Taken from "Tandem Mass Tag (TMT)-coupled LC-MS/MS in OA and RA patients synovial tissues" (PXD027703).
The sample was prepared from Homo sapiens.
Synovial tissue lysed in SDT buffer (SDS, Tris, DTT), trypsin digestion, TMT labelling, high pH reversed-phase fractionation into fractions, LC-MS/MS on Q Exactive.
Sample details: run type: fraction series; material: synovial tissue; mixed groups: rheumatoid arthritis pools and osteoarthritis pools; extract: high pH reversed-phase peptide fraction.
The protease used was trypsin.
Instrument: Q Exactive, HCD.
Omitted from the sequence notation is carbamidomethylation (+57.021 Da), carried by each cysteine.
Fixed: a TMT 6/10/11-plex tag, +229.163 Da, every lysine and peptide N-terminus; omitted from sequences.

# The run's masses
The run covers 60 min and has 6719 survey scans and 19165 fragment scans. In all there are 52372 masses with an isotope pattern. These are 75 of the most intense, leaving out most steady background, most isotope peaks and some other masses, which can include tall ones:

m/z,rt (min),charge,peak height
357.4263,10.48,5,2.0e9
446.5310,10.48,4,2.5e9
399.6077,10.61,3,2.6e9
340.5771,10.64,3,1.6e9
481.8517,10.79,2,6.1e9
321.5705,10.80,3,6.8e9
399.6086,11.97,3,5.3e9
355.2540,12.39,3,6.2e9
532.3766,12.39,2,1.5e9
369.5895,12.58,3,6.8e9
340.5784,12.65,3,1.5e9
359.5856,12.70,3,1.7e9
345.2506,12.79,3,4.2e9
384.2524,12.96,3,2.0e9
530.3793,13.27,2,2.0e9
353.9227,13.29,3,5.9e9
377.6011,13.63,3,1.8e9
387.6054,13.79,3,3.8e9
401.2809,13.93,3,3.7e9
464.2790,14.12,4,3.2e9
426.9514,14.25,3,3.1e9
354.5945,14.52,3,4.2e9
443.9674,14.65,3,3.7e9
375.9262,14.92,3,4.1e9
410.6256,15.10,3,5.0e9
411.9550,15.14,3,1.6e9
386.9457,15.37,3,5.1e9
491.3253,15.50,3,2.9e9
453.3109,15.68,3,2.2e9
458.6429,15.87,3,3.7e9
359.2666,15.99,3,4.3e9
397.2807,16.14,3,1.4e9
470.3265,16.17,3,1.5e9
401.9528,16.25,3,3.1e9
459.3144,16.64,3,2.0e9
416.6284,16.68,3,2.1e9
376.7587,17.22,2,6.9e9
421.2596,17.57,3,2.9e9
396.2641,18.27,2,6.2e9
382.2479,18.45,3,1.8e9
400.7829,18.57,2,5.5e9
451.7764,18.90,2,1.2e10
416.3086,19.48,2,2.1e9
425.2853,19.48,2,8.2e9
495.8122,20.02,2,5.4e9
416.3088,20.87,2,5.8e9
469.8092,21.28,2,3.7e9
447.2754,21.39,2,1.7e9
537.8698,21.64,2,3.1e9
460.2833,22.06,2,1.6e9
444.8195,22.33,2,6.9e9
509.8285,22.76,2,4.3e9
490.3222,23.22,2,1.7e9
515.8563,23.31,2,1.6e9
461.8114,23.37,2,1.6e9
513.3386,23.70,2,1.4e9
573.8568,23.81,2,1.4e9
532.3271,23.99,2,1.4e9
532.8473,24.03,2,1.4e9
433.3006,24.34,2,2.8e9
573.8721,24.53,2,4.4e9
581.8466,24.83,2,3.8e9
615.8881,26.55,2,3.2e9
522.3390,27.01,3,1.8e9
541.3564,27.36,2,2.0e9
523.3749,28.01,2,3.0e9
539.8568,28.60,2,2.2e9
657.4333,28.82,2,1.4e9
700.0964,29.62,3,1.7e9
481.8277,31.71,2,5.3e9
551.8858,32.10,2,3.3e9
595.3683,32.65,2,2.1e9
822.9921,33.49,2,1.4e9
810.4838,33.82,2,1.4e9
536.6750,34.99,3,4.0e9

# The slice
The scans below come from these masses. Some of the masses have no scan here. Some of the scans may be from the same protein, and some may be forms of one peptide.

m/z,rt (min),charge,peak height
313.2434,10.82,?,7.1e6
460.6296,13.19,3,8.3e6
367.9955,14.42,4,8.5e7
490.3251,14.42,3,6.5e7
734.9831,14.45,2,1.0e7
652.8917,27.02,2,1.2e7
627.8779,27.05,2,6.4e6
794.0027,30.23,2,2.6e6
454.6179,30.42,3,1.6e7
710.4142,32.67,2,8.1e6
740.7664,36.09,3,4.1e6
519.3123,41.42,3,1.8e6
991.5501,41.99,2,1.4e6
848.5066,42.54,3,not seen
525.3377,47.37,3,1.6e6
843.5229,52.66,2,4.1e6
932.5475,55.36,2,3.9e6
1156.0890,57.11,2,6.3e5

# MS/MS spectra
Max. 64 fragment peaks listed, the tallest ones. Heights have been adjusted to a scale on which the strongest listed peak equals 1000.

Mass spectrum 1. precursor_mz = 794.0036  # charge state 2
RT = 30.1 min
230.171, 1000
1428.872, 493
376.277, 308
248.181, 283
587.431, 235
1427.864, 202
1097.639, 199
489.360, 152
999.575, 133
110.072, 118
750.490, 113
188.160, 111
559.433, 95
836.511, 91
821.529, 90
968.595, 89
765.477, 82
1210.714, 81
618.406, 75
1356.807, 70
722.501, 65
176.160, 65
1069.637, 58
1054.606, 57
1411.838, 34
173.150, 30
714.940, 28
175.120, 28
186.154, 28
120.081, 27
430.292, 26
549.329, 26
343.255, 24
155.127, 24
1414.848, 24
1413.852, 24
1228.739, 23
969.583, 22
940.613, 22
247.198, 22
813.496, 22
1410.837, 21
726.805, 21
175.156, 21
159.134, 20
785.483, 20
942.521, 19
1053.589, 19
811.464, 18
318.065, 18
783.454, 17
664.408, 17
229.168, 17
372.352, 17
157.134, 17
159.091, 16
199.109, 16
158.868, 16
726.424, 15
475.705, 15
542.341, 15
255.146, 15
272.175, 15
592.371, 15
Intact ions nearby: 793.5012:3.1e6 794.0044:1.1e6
Peptide call: KYAFELK picked at isotope +1 (almost certain, 99%)
Source protein: Complement component C9 (C9, P02748) (or a close relative)
Peak assignments: 120.081 = F immonium | 230.171 = whole tag | 376.277 = y1 | 489.360 = y2 | 549.329 = b5++ | 559.433 = a1 | 587.431 = b1 | 618.406 = y3 | 722.501 = a2 | 750.490 = b2 | 765.477 = y4 | 821.529 = b3 | 836.511 = y5 | 968.595 = b4 | 999.575 = y6 | 1097.639 = b5 | 1210.714 = b6

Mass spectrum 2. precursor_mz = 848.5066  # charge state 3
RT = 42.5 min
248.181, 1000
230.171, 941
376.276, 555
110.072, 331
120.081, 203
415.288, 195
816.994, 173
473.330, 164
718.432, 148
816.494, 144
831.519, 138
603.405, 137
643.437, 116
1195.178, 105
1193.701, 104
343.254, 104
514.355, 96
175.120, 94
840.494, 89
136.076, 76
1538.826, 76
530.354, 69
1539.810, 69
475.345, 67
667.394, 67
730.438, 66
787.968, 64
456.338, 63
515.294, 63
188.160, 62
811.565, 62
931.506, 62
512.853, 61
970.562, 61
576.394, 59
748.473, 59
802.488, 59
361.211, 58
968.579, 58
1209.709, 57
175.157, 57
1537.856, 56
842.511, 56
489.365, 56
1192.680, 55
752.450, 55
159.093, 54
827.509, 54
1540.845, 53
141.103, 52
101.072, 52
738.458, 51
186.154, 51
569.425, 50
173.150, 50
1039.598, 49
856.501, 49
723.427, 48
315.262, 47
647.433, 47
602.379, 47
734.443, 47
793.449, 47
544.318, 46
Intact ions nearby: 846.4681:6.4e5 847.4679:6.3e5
Peptide call: no reliable match

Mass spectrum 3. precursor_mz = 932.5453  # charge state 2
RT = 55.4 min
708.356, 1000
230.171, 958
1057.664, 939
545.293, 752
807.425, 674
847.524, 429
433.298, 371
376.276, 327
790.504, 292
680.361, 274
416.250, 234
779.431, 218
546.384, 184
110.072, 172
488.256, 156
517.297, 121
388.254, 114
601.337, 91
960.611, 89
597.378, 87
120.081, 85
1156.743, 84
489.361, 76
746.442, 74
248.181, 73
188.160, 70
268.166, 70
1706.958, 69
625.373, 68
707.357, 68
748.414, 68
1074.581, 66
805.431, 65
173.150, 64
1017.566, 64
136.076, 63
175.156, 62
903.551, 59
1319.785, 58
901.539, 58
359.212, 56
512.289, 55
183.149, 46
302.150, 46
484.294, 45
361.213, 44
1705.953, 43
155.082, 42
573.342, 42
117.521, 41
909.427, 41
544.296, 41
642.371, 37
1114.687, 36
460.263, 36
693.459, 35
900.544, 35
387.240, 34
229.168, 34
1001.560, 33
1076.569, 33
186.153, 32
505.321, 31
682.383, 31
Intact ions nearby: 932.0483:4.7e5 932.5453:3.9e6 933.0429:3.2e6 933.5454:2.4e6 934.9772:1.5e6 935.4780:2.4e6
Peptide call: WEYVPLGPFLGK (almost certain, 99%)
Source protein: Fumarylacetoacetase (FAH, P16930)
Peak assignments: 120.081 = F immonium | 136.076 = Y immonium | 155.082 = internal GP | 230.171 = whole tag | 268.166 = internal PLG | 302.150 = internal GPF | 376.276 = y1 | 388.254 = a1 | 416.250 = b1 | 433.298 = y2 | 512.289 = internal PLGPF | 517.297 = a2 | 545.293 = b2 | 546.384 = y3 | 625.373 = internal PLGPFL | 680.361 = a3 | 708.356 = b3 | 779.431 = a4 | 790.504 = y5 | 807.425 = b4 | 847.524 = y6 | 960.611 = y7 | 1017.566 = b6 | 1057.664 = y8 | 1074.581 = b7 | 1319.785 = y10

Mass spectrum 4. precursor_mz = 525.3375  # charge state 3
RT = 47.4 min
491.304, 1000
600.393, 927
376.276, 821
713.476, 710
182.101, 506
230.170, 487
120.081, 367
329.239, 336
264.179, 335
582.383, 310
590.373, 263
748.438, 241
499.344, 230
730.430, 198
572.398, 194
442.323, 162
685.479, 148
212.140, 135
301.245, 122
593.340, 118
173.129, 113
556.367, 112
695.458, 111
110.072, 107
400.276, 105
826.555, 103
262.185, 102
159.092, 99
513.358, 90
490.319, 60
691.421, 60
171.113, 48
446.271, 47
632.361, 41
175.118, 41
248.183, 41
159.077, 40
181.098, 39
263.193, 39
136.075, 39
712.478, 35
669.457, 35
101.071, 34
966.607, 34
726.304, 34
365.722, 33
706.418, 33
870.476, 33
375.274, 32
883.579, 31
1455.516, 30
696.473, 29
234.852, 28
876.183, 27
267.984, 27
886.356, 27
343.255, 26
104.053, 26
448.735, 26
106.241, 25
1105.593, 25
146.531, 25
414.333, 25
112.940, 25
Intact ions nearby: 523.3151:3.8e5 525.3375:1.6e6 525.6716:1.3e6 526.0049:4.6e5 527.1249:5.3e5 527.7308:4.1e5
Peptide call: VIGTLLGTVDK (almost certain, 99%)
Source protein: Eukaryotic translation initiation factor 3 subunit F (EIF3F, O00303)
Peak assignments: 159.077 = internal GT | 171.113 = internal IG | 230.170 = whole tag | 301.245 = a1 | 329.239 = b1 | 365.722 = y5-H2O++ | 376.276 = y1 | 414.333 = a2 | 442.323 = b2 | 491.304 = y2 | 499.344 = b3 | 572.398 = a4 | 582.383 = b4-H2O | 590.373 = y3 | 600.393 = b4 | 685.479 = a5 | 691.421 = y4 | 713.476 = b5 | 730.430 = y5-H2O | 748.438 = y5 | 826.555 = b6 | 883.579 = b7

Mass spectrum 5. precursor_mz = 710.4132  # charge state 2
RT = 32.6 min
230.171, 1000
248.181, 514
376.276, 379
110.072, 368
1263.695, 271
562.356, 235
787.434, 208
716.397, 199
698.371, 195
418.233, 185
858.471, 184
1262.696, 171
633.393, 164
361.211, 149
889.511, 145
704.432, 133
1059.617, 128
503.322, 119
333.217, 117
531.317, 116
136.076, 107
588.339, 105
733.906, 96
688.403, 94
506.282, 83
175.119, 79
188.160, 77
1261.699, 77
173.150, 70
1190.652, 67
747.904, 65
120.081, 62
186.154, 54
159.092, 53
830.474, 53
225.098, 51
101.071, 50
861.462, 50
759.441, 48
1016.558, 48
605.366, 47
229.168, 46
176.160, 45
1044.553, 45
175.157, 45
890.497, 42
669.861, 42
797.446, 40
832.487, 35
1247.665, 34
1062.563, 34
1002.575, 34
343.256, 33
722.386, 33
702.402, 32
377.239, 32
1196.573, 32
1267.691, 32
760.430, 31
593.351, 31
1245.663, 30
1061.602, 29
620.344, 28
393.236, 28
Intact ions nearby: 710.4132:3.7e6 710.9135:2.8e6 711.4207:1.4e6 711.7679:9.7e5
Peptide call: MGLGQAAWK (almost certain, 99%)
Source protein: Fumarylacetoacetase (FAH, P16930)
Peak assignments: 101.071 = Q immonium | 159.092 = W immonium | 230.171 = whole tag | 333.217 = a1 | 361.211 = b1 | 376.276 = y1 | 418.233 = b2 | 503.322 = a3 | 531.317 = b3 | 562.356 = y2 | 588.339 = b4 | 633.393 = y3 | 688.403 = a5 | 704.432 = y4 | 716.397 = b5 | 759.441 = a6 | 787.434 = b6 | 830.474 = a7 | 832.487 = y5 | 858.471 = b7 | 889.511 = y6 | 1016.558 = a8 | 1044.553 = b8 | 1059.617 = y8

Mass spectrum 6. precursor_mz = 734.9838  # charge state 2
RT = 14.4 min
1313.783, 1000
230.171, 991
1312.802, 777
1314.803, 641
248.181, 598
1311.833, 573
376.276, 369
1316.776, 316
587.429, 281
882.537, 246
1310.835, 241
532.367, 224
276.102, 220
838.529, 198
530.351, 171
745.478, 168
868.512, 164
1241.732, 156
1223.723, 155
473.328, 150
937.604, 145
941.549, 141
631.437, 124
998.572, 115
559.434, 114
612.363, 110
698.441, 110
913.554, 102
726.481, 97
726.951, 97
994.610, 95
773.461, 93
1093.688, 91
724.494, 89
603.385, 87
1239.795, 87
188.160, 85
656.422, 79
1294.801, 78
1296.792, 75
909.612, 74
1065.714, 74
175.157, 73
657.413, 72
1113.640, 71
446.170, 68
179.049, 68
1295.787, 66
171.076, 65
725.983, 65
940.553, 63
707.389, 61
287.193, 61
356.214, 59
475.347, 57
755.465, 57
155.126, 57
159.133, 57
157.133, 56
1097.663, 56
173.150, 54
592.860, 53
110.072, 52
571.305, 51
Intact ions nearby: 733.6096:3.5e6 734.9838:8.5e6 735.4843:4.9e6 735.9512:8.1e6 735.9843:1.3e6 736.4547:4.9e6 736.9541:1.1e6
Peptide call: KHNVGVK (almost certain, 99%)
Source protein: Isocitrate dehydrogenase [NADP] cytoplasmic (IDH1, O75874)
Peak assignments: 110.072 = H immonium | 230.171 = whole tag | 376.276 = y1 | 475.347 = y2 | 532.367 = y3 | 559.434 = a1 | 587.429 = b1 | 631.437 = y4 | 724.494 = b2 | 725.983 = parent-H2O++ | 726.481 = parent-H2O++ 13C | 745.478 = y5 | 838.529 = b3 | 882.537 = y6 | 937.604 = b4 | 994.610 = b5 | 1093.688 = b6

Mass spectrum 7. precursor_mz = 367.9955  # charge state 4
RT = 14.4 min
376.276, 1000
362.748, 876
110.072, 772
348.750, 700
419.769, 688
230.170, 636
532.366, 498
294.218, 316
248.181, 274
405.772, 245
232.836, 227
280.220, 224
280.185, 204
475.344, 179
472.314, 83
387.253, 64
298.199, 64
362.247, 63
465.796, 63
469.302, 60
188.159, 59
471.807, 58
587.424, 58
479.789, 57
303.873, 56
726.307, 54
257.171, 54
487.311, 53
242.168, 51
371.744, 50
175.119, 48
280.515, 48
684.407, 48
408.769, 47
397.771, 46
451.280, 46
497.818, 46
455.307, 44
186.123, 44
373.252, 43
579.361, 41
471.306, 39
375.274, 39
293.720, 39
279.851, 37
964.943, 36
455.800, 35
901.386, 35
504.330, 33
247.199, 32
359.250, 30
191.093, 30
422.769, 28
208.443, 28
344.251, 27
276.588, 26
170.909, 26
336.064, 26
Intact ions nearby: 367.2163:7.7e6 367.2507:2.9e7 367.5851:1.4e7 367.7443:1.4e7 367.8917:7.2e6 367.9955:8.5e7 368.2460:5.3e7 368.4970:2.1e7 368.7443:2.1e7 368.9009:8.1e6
Same neutral mass as scan 6, at another charge and at about the same time. Recurring here: scan 6's b1, y1, y2 and y3.
Peptide call: KHNVGVK (almost certain, 99%)
Source protein: Isocitrate dehydrogenase [NADP] cytoplasmic (IDH1, O75874)
Peak assignments: 110.072 = H immonium | 230.170 = whole tag | 242.168 = b2+++ | 280.185 = b3+++ | 294.218 = b1++ | 359.250 = y1-NH3 | 362.748 = b2++ | 376.276 = y1 | 419.769 = b3++ | 469.302 = b4++ | 475.344 = y2 | 497.818 = b5++ | 532.366 = y3 | 587.424 = b1

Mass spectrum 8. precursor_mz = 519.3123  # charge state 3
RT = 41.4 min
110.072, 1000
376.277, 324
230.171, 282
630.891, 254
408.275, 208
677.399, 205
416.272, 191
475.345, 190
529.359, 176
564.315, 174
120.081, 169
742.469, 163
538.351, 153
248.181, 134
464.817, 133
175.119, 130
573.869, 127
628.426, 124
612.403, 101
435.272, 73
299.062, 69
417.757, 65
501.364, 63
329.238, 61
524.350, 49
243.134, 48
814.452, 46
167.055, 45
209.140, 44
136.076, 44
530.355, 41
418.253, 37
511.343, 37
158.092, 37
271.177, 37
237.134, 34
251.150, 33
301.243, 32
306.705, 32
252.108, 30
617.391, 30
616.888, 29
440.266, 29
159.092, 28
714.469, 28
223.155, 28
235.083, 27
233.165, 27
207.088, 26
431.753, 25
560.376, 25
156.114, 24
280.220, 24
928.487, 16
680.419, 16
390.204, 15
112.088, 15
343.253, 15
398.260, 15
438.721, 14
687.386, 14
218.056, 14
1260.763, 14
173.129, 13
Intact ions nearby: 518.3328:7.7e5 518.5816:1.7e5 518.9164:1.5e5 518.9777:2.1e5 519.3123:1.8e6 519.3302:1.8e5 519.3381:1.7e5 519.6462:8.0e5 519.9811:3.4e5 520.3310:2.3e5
Peptide call: VSIVNHLEFLR (almost certain, 99%)
Source protein: E3 ubiquitin-protein ligase HUWE1 (HUWE1, Q7Z6Z7)
Peak assignments: 110.072 = H immonium | 112.088 = R-NH3 immonium | 120.081 = F immonium | 158.092 = y1-NH3 | 175.119 = y1 | 223.155 = internal HL-CO | 230.171 = whole tag | 243.134 = internal LE | 251.150 = internal HL | 252.108 = internal NH | 271.177 = y2-NH3 | 301.243 = a1 | 329.238 = b1 | 390.204 = internal LEF | 398.260 = b2-H2O | 416.272 = b2 | 431.753 = b6-NH3++ | 435.272 = y3 | 440.266 = b6++ | 501.364 = a3 | 511.343 = b3-H2O | 529.359 = b3 | 564.315 = y4 | 628.426 = b4 | 677.399 = y5 | 714.469 = a5 | 742.469 = b5 | 814.452 = y6

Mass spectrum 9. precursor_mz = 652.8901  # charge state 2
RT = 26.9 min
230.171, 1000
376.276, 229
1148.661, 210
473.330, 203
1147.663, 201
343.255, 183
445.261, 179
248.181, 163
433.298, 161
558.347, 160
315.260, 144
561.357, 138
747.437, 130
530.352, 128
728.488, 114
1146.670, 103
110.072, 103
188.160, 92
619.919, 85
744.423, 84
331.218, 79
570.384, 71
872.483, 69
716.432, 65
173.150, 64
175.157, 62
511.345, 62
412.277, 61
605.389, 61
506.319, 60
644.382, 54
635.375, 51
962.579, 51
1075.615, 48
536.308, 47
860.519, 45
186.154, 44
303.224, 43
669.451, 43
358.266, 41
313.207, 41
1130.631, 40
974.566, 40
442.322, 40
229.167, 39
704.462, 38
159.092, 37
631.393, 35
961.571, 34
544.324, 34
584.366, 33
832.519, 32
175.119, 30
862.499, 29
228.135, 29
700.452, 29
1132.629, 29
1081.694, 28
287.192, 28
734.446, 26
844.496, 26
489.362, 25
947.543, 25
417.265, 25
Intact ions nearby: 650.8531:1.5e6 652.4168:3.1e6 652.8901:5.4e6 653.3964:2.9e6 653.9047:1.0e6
Peptide call: TNLWQGK (almost certain, 99%)
Source protein: Inactive C-alpha-formylglycine-generating enzyme 2 (SUMF2, Q8NBJ7)
Peak assignments: 159.092 = W immonium | 230.171 = whole tag | 303.224 = a1 | 331.218 = b1 | 358.266 = y1-H2O | 376.276 = y1 | 417.265 = a2 | 433.298 = y2 | 445.261 = b2 | 530.352 = a3 | 558.347 = b3 | 561.357 = y3 | 644.382 = parent-NH3++ | 716.432 = a4 | 744.423 = b4 | 747.437 = y4 | 860.519 = y5 | 872.483 = b5 | 974.566 = y6

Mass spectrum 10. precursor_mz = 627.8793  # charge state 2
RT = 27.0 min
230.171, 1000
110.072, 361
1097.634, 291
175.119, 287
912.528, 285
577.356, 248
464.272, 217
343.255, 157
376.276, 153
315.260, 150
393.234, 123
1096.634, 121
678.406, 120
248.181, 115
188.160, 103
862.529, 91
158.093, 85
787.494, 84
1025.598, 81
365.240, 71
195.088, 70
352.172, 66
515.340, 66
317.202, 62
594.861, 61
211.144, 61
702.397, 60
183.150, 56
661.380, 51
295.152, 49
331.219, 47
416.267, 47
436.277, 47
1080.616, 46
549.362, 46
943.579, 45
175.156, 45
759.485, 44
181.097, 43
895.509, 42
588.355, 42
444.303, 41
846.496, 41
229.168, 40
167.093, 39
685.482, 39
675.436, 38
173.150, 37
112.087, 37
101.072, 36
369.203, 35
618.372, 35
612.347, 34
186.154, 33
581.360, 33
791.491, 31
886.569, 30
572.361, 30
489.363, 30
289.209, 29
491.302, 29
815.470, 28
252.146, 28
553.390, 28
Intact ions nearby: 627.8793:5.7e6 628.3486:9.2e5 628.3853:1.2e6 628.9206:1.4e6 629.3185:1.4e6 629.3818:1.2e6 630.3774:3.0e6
Peptide call: YALPLVGHR (almost certain, 99%)
Source protein: Protein disulfide-isomerase A4 (PDIA4, P13667)
Peak assignments: 110.072 = H immonium | 112.087 = R-NH3 immonium | 158.093 = y1-NH3 | 175.119 = y1 | 230.171 = whole tag | 295.152 = y2-NH3 | 352.172 = y3-NH3 | 365.240 = a1 | 369.203 = y3 | 393.234 = b1 | 436.277 = a2 | 464.272 = b2 | 549.362 = a3 | 577.356 = b3 | 661.380 = y6-NH3 | 678.406 = y6 | 787.494 = b5 | 791.491 = y7 | 862.529 = y8 | 886.569 = b6 | 943.579 = b7
Likely interfering peptide: LPIGTQQIR (2+, m/z 627.89): 553.390 = b3 | 702.397 = y6 | 815.470 = y7 | 912.528 = y8

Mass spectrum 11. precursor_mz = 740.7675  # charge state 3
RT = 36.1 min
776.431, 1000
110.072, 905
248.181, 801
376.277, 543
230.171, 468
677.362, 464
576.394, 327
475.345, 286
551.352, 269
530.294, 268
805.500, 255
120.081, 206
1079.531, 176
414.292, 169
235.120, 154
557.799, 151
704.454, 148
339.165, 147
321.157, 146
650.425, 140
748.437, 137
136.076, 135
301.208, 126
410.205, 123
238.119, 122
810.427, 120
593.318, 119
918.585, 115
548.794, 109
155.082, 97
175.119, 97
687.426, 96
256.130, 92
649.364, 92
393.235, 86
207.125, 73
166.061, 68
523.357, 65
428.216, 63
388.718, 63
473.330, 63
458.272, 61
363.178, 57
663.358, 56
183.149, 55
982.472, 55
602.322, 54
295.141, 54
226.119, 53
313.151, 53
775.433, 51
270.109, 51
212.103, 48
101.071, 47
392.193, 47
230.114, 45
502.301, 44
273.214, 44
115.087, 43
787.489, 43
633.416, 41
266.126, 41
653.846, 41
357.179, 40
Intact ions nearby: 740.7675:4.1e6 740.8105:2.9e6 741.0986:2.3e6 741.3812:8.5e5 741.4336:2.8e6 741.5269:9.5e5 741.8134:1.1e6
Peptide call: YHFVPGTTAVLTQTVK (almost certain, 99%)
Source protein: Proteasome subunit beta type-10 (PSMB10, P40306)
Peak assignments: 101.071 = Q immonium | 110.072 = H immonium | 120.081 = F immonium | 136.076 = Y immonium | 155.082 = internal PG | 212.103 = internal TQ-H2O | 230.114 = internal TQ | 230.171 = whole tag | 238.119 = internal PGT-H2O | 256.130 = internal PGT | 357.179 = internal PGTT | 376.277 = y1 | 388.718 = b4++ | 393.235 = b1 | 428.216 = internal PGTTA | 475.345 = y2 | 502.301 = a2 | 530.294 = b2 | 557.799 = b8-H2O++ | 576.394 = y3 | 593.318 = b9-H2O++ | 602.322 = b9++ | 649.364 = a3 | 677.362 = b3 | 687.426 = y4-NH3 | 704.454 = y4 | 748.437 = a4 | 776.431 = b4 | 787.489 = y5-H2O | 805.500 = y5 | 918.585 = y6

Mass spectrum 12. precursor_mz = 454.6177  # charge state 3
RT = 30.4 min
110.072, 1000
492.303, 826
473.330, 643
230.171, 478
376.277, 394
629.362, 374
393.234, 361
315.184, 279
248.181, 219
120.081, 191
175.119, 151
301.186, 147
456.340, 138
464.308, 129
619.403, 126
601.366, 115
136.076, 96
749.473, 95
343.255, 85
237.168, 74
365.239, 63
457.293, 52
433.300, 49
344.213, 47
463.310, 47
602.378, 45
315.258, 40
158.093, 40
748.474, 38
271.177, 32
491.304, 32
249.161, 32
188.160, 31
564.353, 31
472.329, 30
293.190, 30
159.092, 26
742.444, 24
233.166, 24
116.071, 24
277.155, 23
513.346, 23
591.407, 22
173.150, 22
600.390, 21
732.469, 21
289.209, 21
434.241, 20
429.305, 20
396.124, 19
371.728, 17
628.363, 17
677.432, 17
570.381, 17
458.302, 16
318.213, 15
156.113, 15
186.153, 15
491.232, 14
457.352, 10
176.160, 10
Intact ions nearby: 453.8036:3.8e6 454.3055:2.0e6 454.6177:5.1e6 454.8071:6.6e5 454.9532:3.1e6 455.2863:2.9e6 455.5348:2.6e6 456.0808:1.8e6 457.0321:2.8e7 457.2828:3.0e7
Peptide call: YVHLFPK (almost certain, 98%)
Source protein: U5 small nuclear ribonucleoprotein 200 kDa helicase (SNRNP200, O75643)
Peak assignments: 110.072 = H immonium | 120.081 = F immonium | 136.076 = Y immonium | 230.171 = whole tag | 237.168 = y2++ | 315.184 = b3++ | 365.239 = a1 | 371.728 = b4++ | 376.277 = y1 | 393.234 = b1 | 464.308 = a2 | 473.330 = y2 | 492.303 = b2 | 601.366 = a3 | 629.362 = b3 | 742.444 = b4

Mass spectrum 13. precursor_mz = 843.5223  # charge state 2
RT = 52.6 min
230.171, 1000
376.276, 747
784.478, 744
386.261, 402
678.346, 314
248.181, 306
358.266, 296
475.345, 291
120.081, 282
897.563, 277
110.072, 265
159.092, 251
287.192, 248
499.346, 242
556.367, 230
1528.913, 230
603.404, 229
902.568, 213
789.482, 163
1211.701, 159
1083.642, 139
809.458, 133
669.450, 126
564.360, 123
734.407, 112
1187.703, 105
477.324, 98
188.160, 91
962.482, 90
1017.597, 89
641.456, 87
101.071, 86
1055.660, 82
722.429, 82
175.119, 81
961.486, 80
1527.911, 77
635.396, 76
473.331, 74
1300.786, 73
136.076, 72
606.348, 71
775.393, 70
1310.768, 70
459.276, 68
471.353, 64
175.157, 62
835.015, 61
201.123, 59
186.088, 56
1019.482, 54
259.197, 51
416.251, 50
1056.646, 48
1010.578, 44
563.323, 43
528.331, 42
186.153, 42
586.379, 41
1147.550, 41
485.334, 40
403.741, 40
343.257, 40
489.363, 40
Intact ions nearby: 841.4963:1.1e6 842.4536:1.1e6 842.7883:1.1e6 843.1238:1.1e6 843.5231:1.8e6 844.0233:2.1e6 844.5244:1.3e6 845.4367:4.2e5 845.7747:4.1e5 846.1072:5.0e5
Peptide call: GVLGLDLWQVK (almost certain, 99%)
Source protein: Calreticulin (CALR, P27797)
Peak assignments: 101.071 = Q immonium | 159.092 = W immonium | 230.171 = whole tag | 259.197 = a1 | 287.192 = b1 | 358.266 = a2 | 376.276 = y1 | 386.261 = b2 | 471.353 = a3 | 475.345 = y2 | 499.346 = b3 | 556.367 = b4 | 586.379 = y3-NH3 | 603.404 = y3 | 641.456 = a5 | 669.450 = b5 | 784.478 = b6 | 789.482 = y4 | 835.015 = parent-NH3++ | 897.563 = b7 | 902.568 = y5 | 1017.597 = y6 | 1083.642 = b8 | 1187.703 = y8 | 1211.701 = b9 | 1300.786 = y9 | 1310.768 = b10

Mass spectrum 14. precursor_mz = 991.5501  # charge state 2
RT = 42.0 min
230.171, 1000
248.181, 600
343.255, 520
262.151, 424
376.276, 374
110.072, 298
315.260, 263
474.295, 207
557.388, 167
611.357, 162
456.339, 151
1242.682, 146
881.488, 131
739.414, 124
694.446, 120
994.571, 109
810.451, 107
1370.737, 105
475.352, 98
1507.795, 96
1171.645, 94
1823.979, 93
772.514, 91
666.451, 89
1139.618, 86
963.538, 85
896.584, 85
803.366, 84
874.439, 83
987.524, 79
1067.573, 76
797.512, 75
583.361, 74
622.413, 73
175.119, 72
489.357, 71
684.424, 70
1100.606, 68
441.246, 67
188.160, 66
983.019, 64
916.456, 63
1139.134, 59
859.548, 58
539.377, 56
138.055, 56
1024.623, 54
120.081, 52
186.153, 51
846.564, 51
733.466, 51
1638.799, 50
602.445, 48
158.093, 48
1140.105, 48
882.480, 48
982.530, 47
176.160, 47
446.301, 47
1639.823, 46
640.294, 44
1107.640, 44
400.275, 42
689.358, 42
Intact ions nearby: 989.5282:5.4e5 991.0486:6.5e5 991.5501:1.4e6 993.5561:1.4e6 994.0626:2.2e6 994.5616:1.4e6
Peptide call: LMHQAALLGQALQDSR picked at isotope +1 (almost certain, 99%)
Source protein: Thioredoxin reductase 1, cytoplasmic (TXNRD1, Q16881)
Peak assignments: 110.072 = H immonium | 158.093 = y1-NH3 | 175.119 = y1 | 230.171 = whole tag | 262.151 = y2 | 315.260 = a1 | 343.255 = b1 | 441.246 = internal QALQ | 446.301 = a2 | 474.295 = b2 | 583.361 = a3 | 611.357 = b3 | 689.358 = y6 | 739.414 = b4 | 810.451 = b5 | 874.439 = y8 | 881.488 = b6 | 982.530 = parent-NH3++ | 987.524 = y9 | 994.571 = b7 | 1100.606 = y10 | 1171.645 = y11 | 1242.682 = y12 | 1370.737 = y13 | 1507.795 = y14

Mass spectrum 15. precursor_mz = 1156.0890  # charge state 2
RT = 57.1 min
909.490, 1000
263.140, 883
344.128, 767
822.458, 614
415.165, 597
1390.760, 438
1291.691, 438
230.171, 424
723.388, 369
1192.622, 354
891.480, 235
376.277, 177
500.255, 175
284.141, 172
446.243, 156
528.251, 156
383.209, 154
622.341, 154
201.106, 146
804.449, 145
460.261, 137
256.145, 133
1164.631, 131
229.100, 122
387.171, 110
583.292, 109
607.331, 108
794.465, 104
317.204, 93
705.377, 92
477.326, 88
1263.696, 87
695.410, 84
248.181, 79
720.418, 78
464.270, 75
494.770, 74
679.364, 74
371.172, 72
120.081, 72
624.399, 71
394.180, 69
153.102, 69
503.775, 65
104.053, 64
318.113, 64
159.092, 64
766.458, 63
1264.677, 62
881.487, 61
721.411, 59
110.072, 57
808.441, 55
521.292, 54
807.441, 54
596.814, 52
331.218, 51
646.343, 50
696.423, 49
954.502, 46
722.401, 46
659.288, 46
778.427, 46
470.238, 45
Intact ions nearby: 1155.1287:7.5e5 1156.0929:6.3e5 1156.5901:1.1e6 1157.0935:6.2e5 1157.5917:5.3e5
Peptide call: SFGTTVSPWVVPMDALMPF (almost certain, 99%)
Source protein: Fumarylacetoacetase (FAH, P16930)
Peak assignments: 104.053 = M immonium | 120.081 = F immonium | 159.092 = W immonium | 201.106 = internal PM-CO | 229.100 = internal PM | 230.171 = whole tag | 256.145 = internal PW-CO | 263.140 = y2 | 284.141 = internal PW | 317.204 = b1 | 318.113 = internal MDA | 344.128 = internal PMD | 371.172 = internal SPW | 383.209 = internal PWV | 394.180 = y3 | 415.165 = internal PMDA | 464.270 = b2 | 470.238 = internal VSPW | 521.292 = b3 | 528.251 = internal PMDAL | 622.341 = b4 | 659.288 = internal PMDALM | 705.377 = b5-H2O | 723.388 = b5 | 794.465 = a6 | 804.449 = b6-H2O | 822.458 = b6 | 891.480 = b7-H2O | 909.490 = b7 | 1164.631 = a9 | 1192.622 = b9 | 1263.696 = a10 | 1291.691 = b10 | 1390.760 = b11

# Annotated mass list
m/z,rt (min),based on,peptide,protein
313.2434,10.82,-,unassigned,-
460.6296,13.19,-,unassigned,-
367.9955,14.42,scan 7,KHNVGVK,IDH1
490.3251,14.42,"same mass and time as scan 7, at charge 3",KHNVGVK,IDH1
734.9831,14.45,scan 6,KHNVGVK,IDH1
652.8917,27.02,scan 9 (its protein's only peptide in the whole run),TNLWQGK,SUMF2 (rests on one peptide)
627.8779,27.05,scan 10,YALPLVGHR,PDIA4
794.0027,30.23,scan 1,KYAFELK picked at isotope +1,C9 (or a close relative)
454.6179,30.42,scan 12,YVHLFPK,SNRNP200
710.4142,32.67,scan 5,MGLGQAAWK,FAH
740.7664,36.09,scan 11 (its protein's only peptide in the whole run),YHFVPGTTAVLTQTVK,PSMB10 (rests on one peptide)
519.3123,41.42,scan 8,VSIVNHLEFLR,HUWE1
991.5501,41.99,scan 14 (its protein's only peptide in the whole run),LMHQAALLGQALQDSR picked at isotope +1,TXNRD1 (rests on one peptide)
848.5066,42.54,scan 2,unassigned,-
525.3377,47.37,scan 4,VIGTLLGTVDK,EIF3F
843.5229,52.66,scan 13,GVLGLDLWQVK,CALR
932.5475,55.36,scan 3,WEYVPLGPFLGK,FAH
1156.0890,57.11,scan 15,SFGTTVSPWVVPMDALMPF,FAH

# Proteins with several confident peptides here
- Scans 3, 5 and 15: 3 peptides of Fumarylacetoacetase (FAH, P16930). These scans cover residues 71-79 and 242-272 of its 419 residues.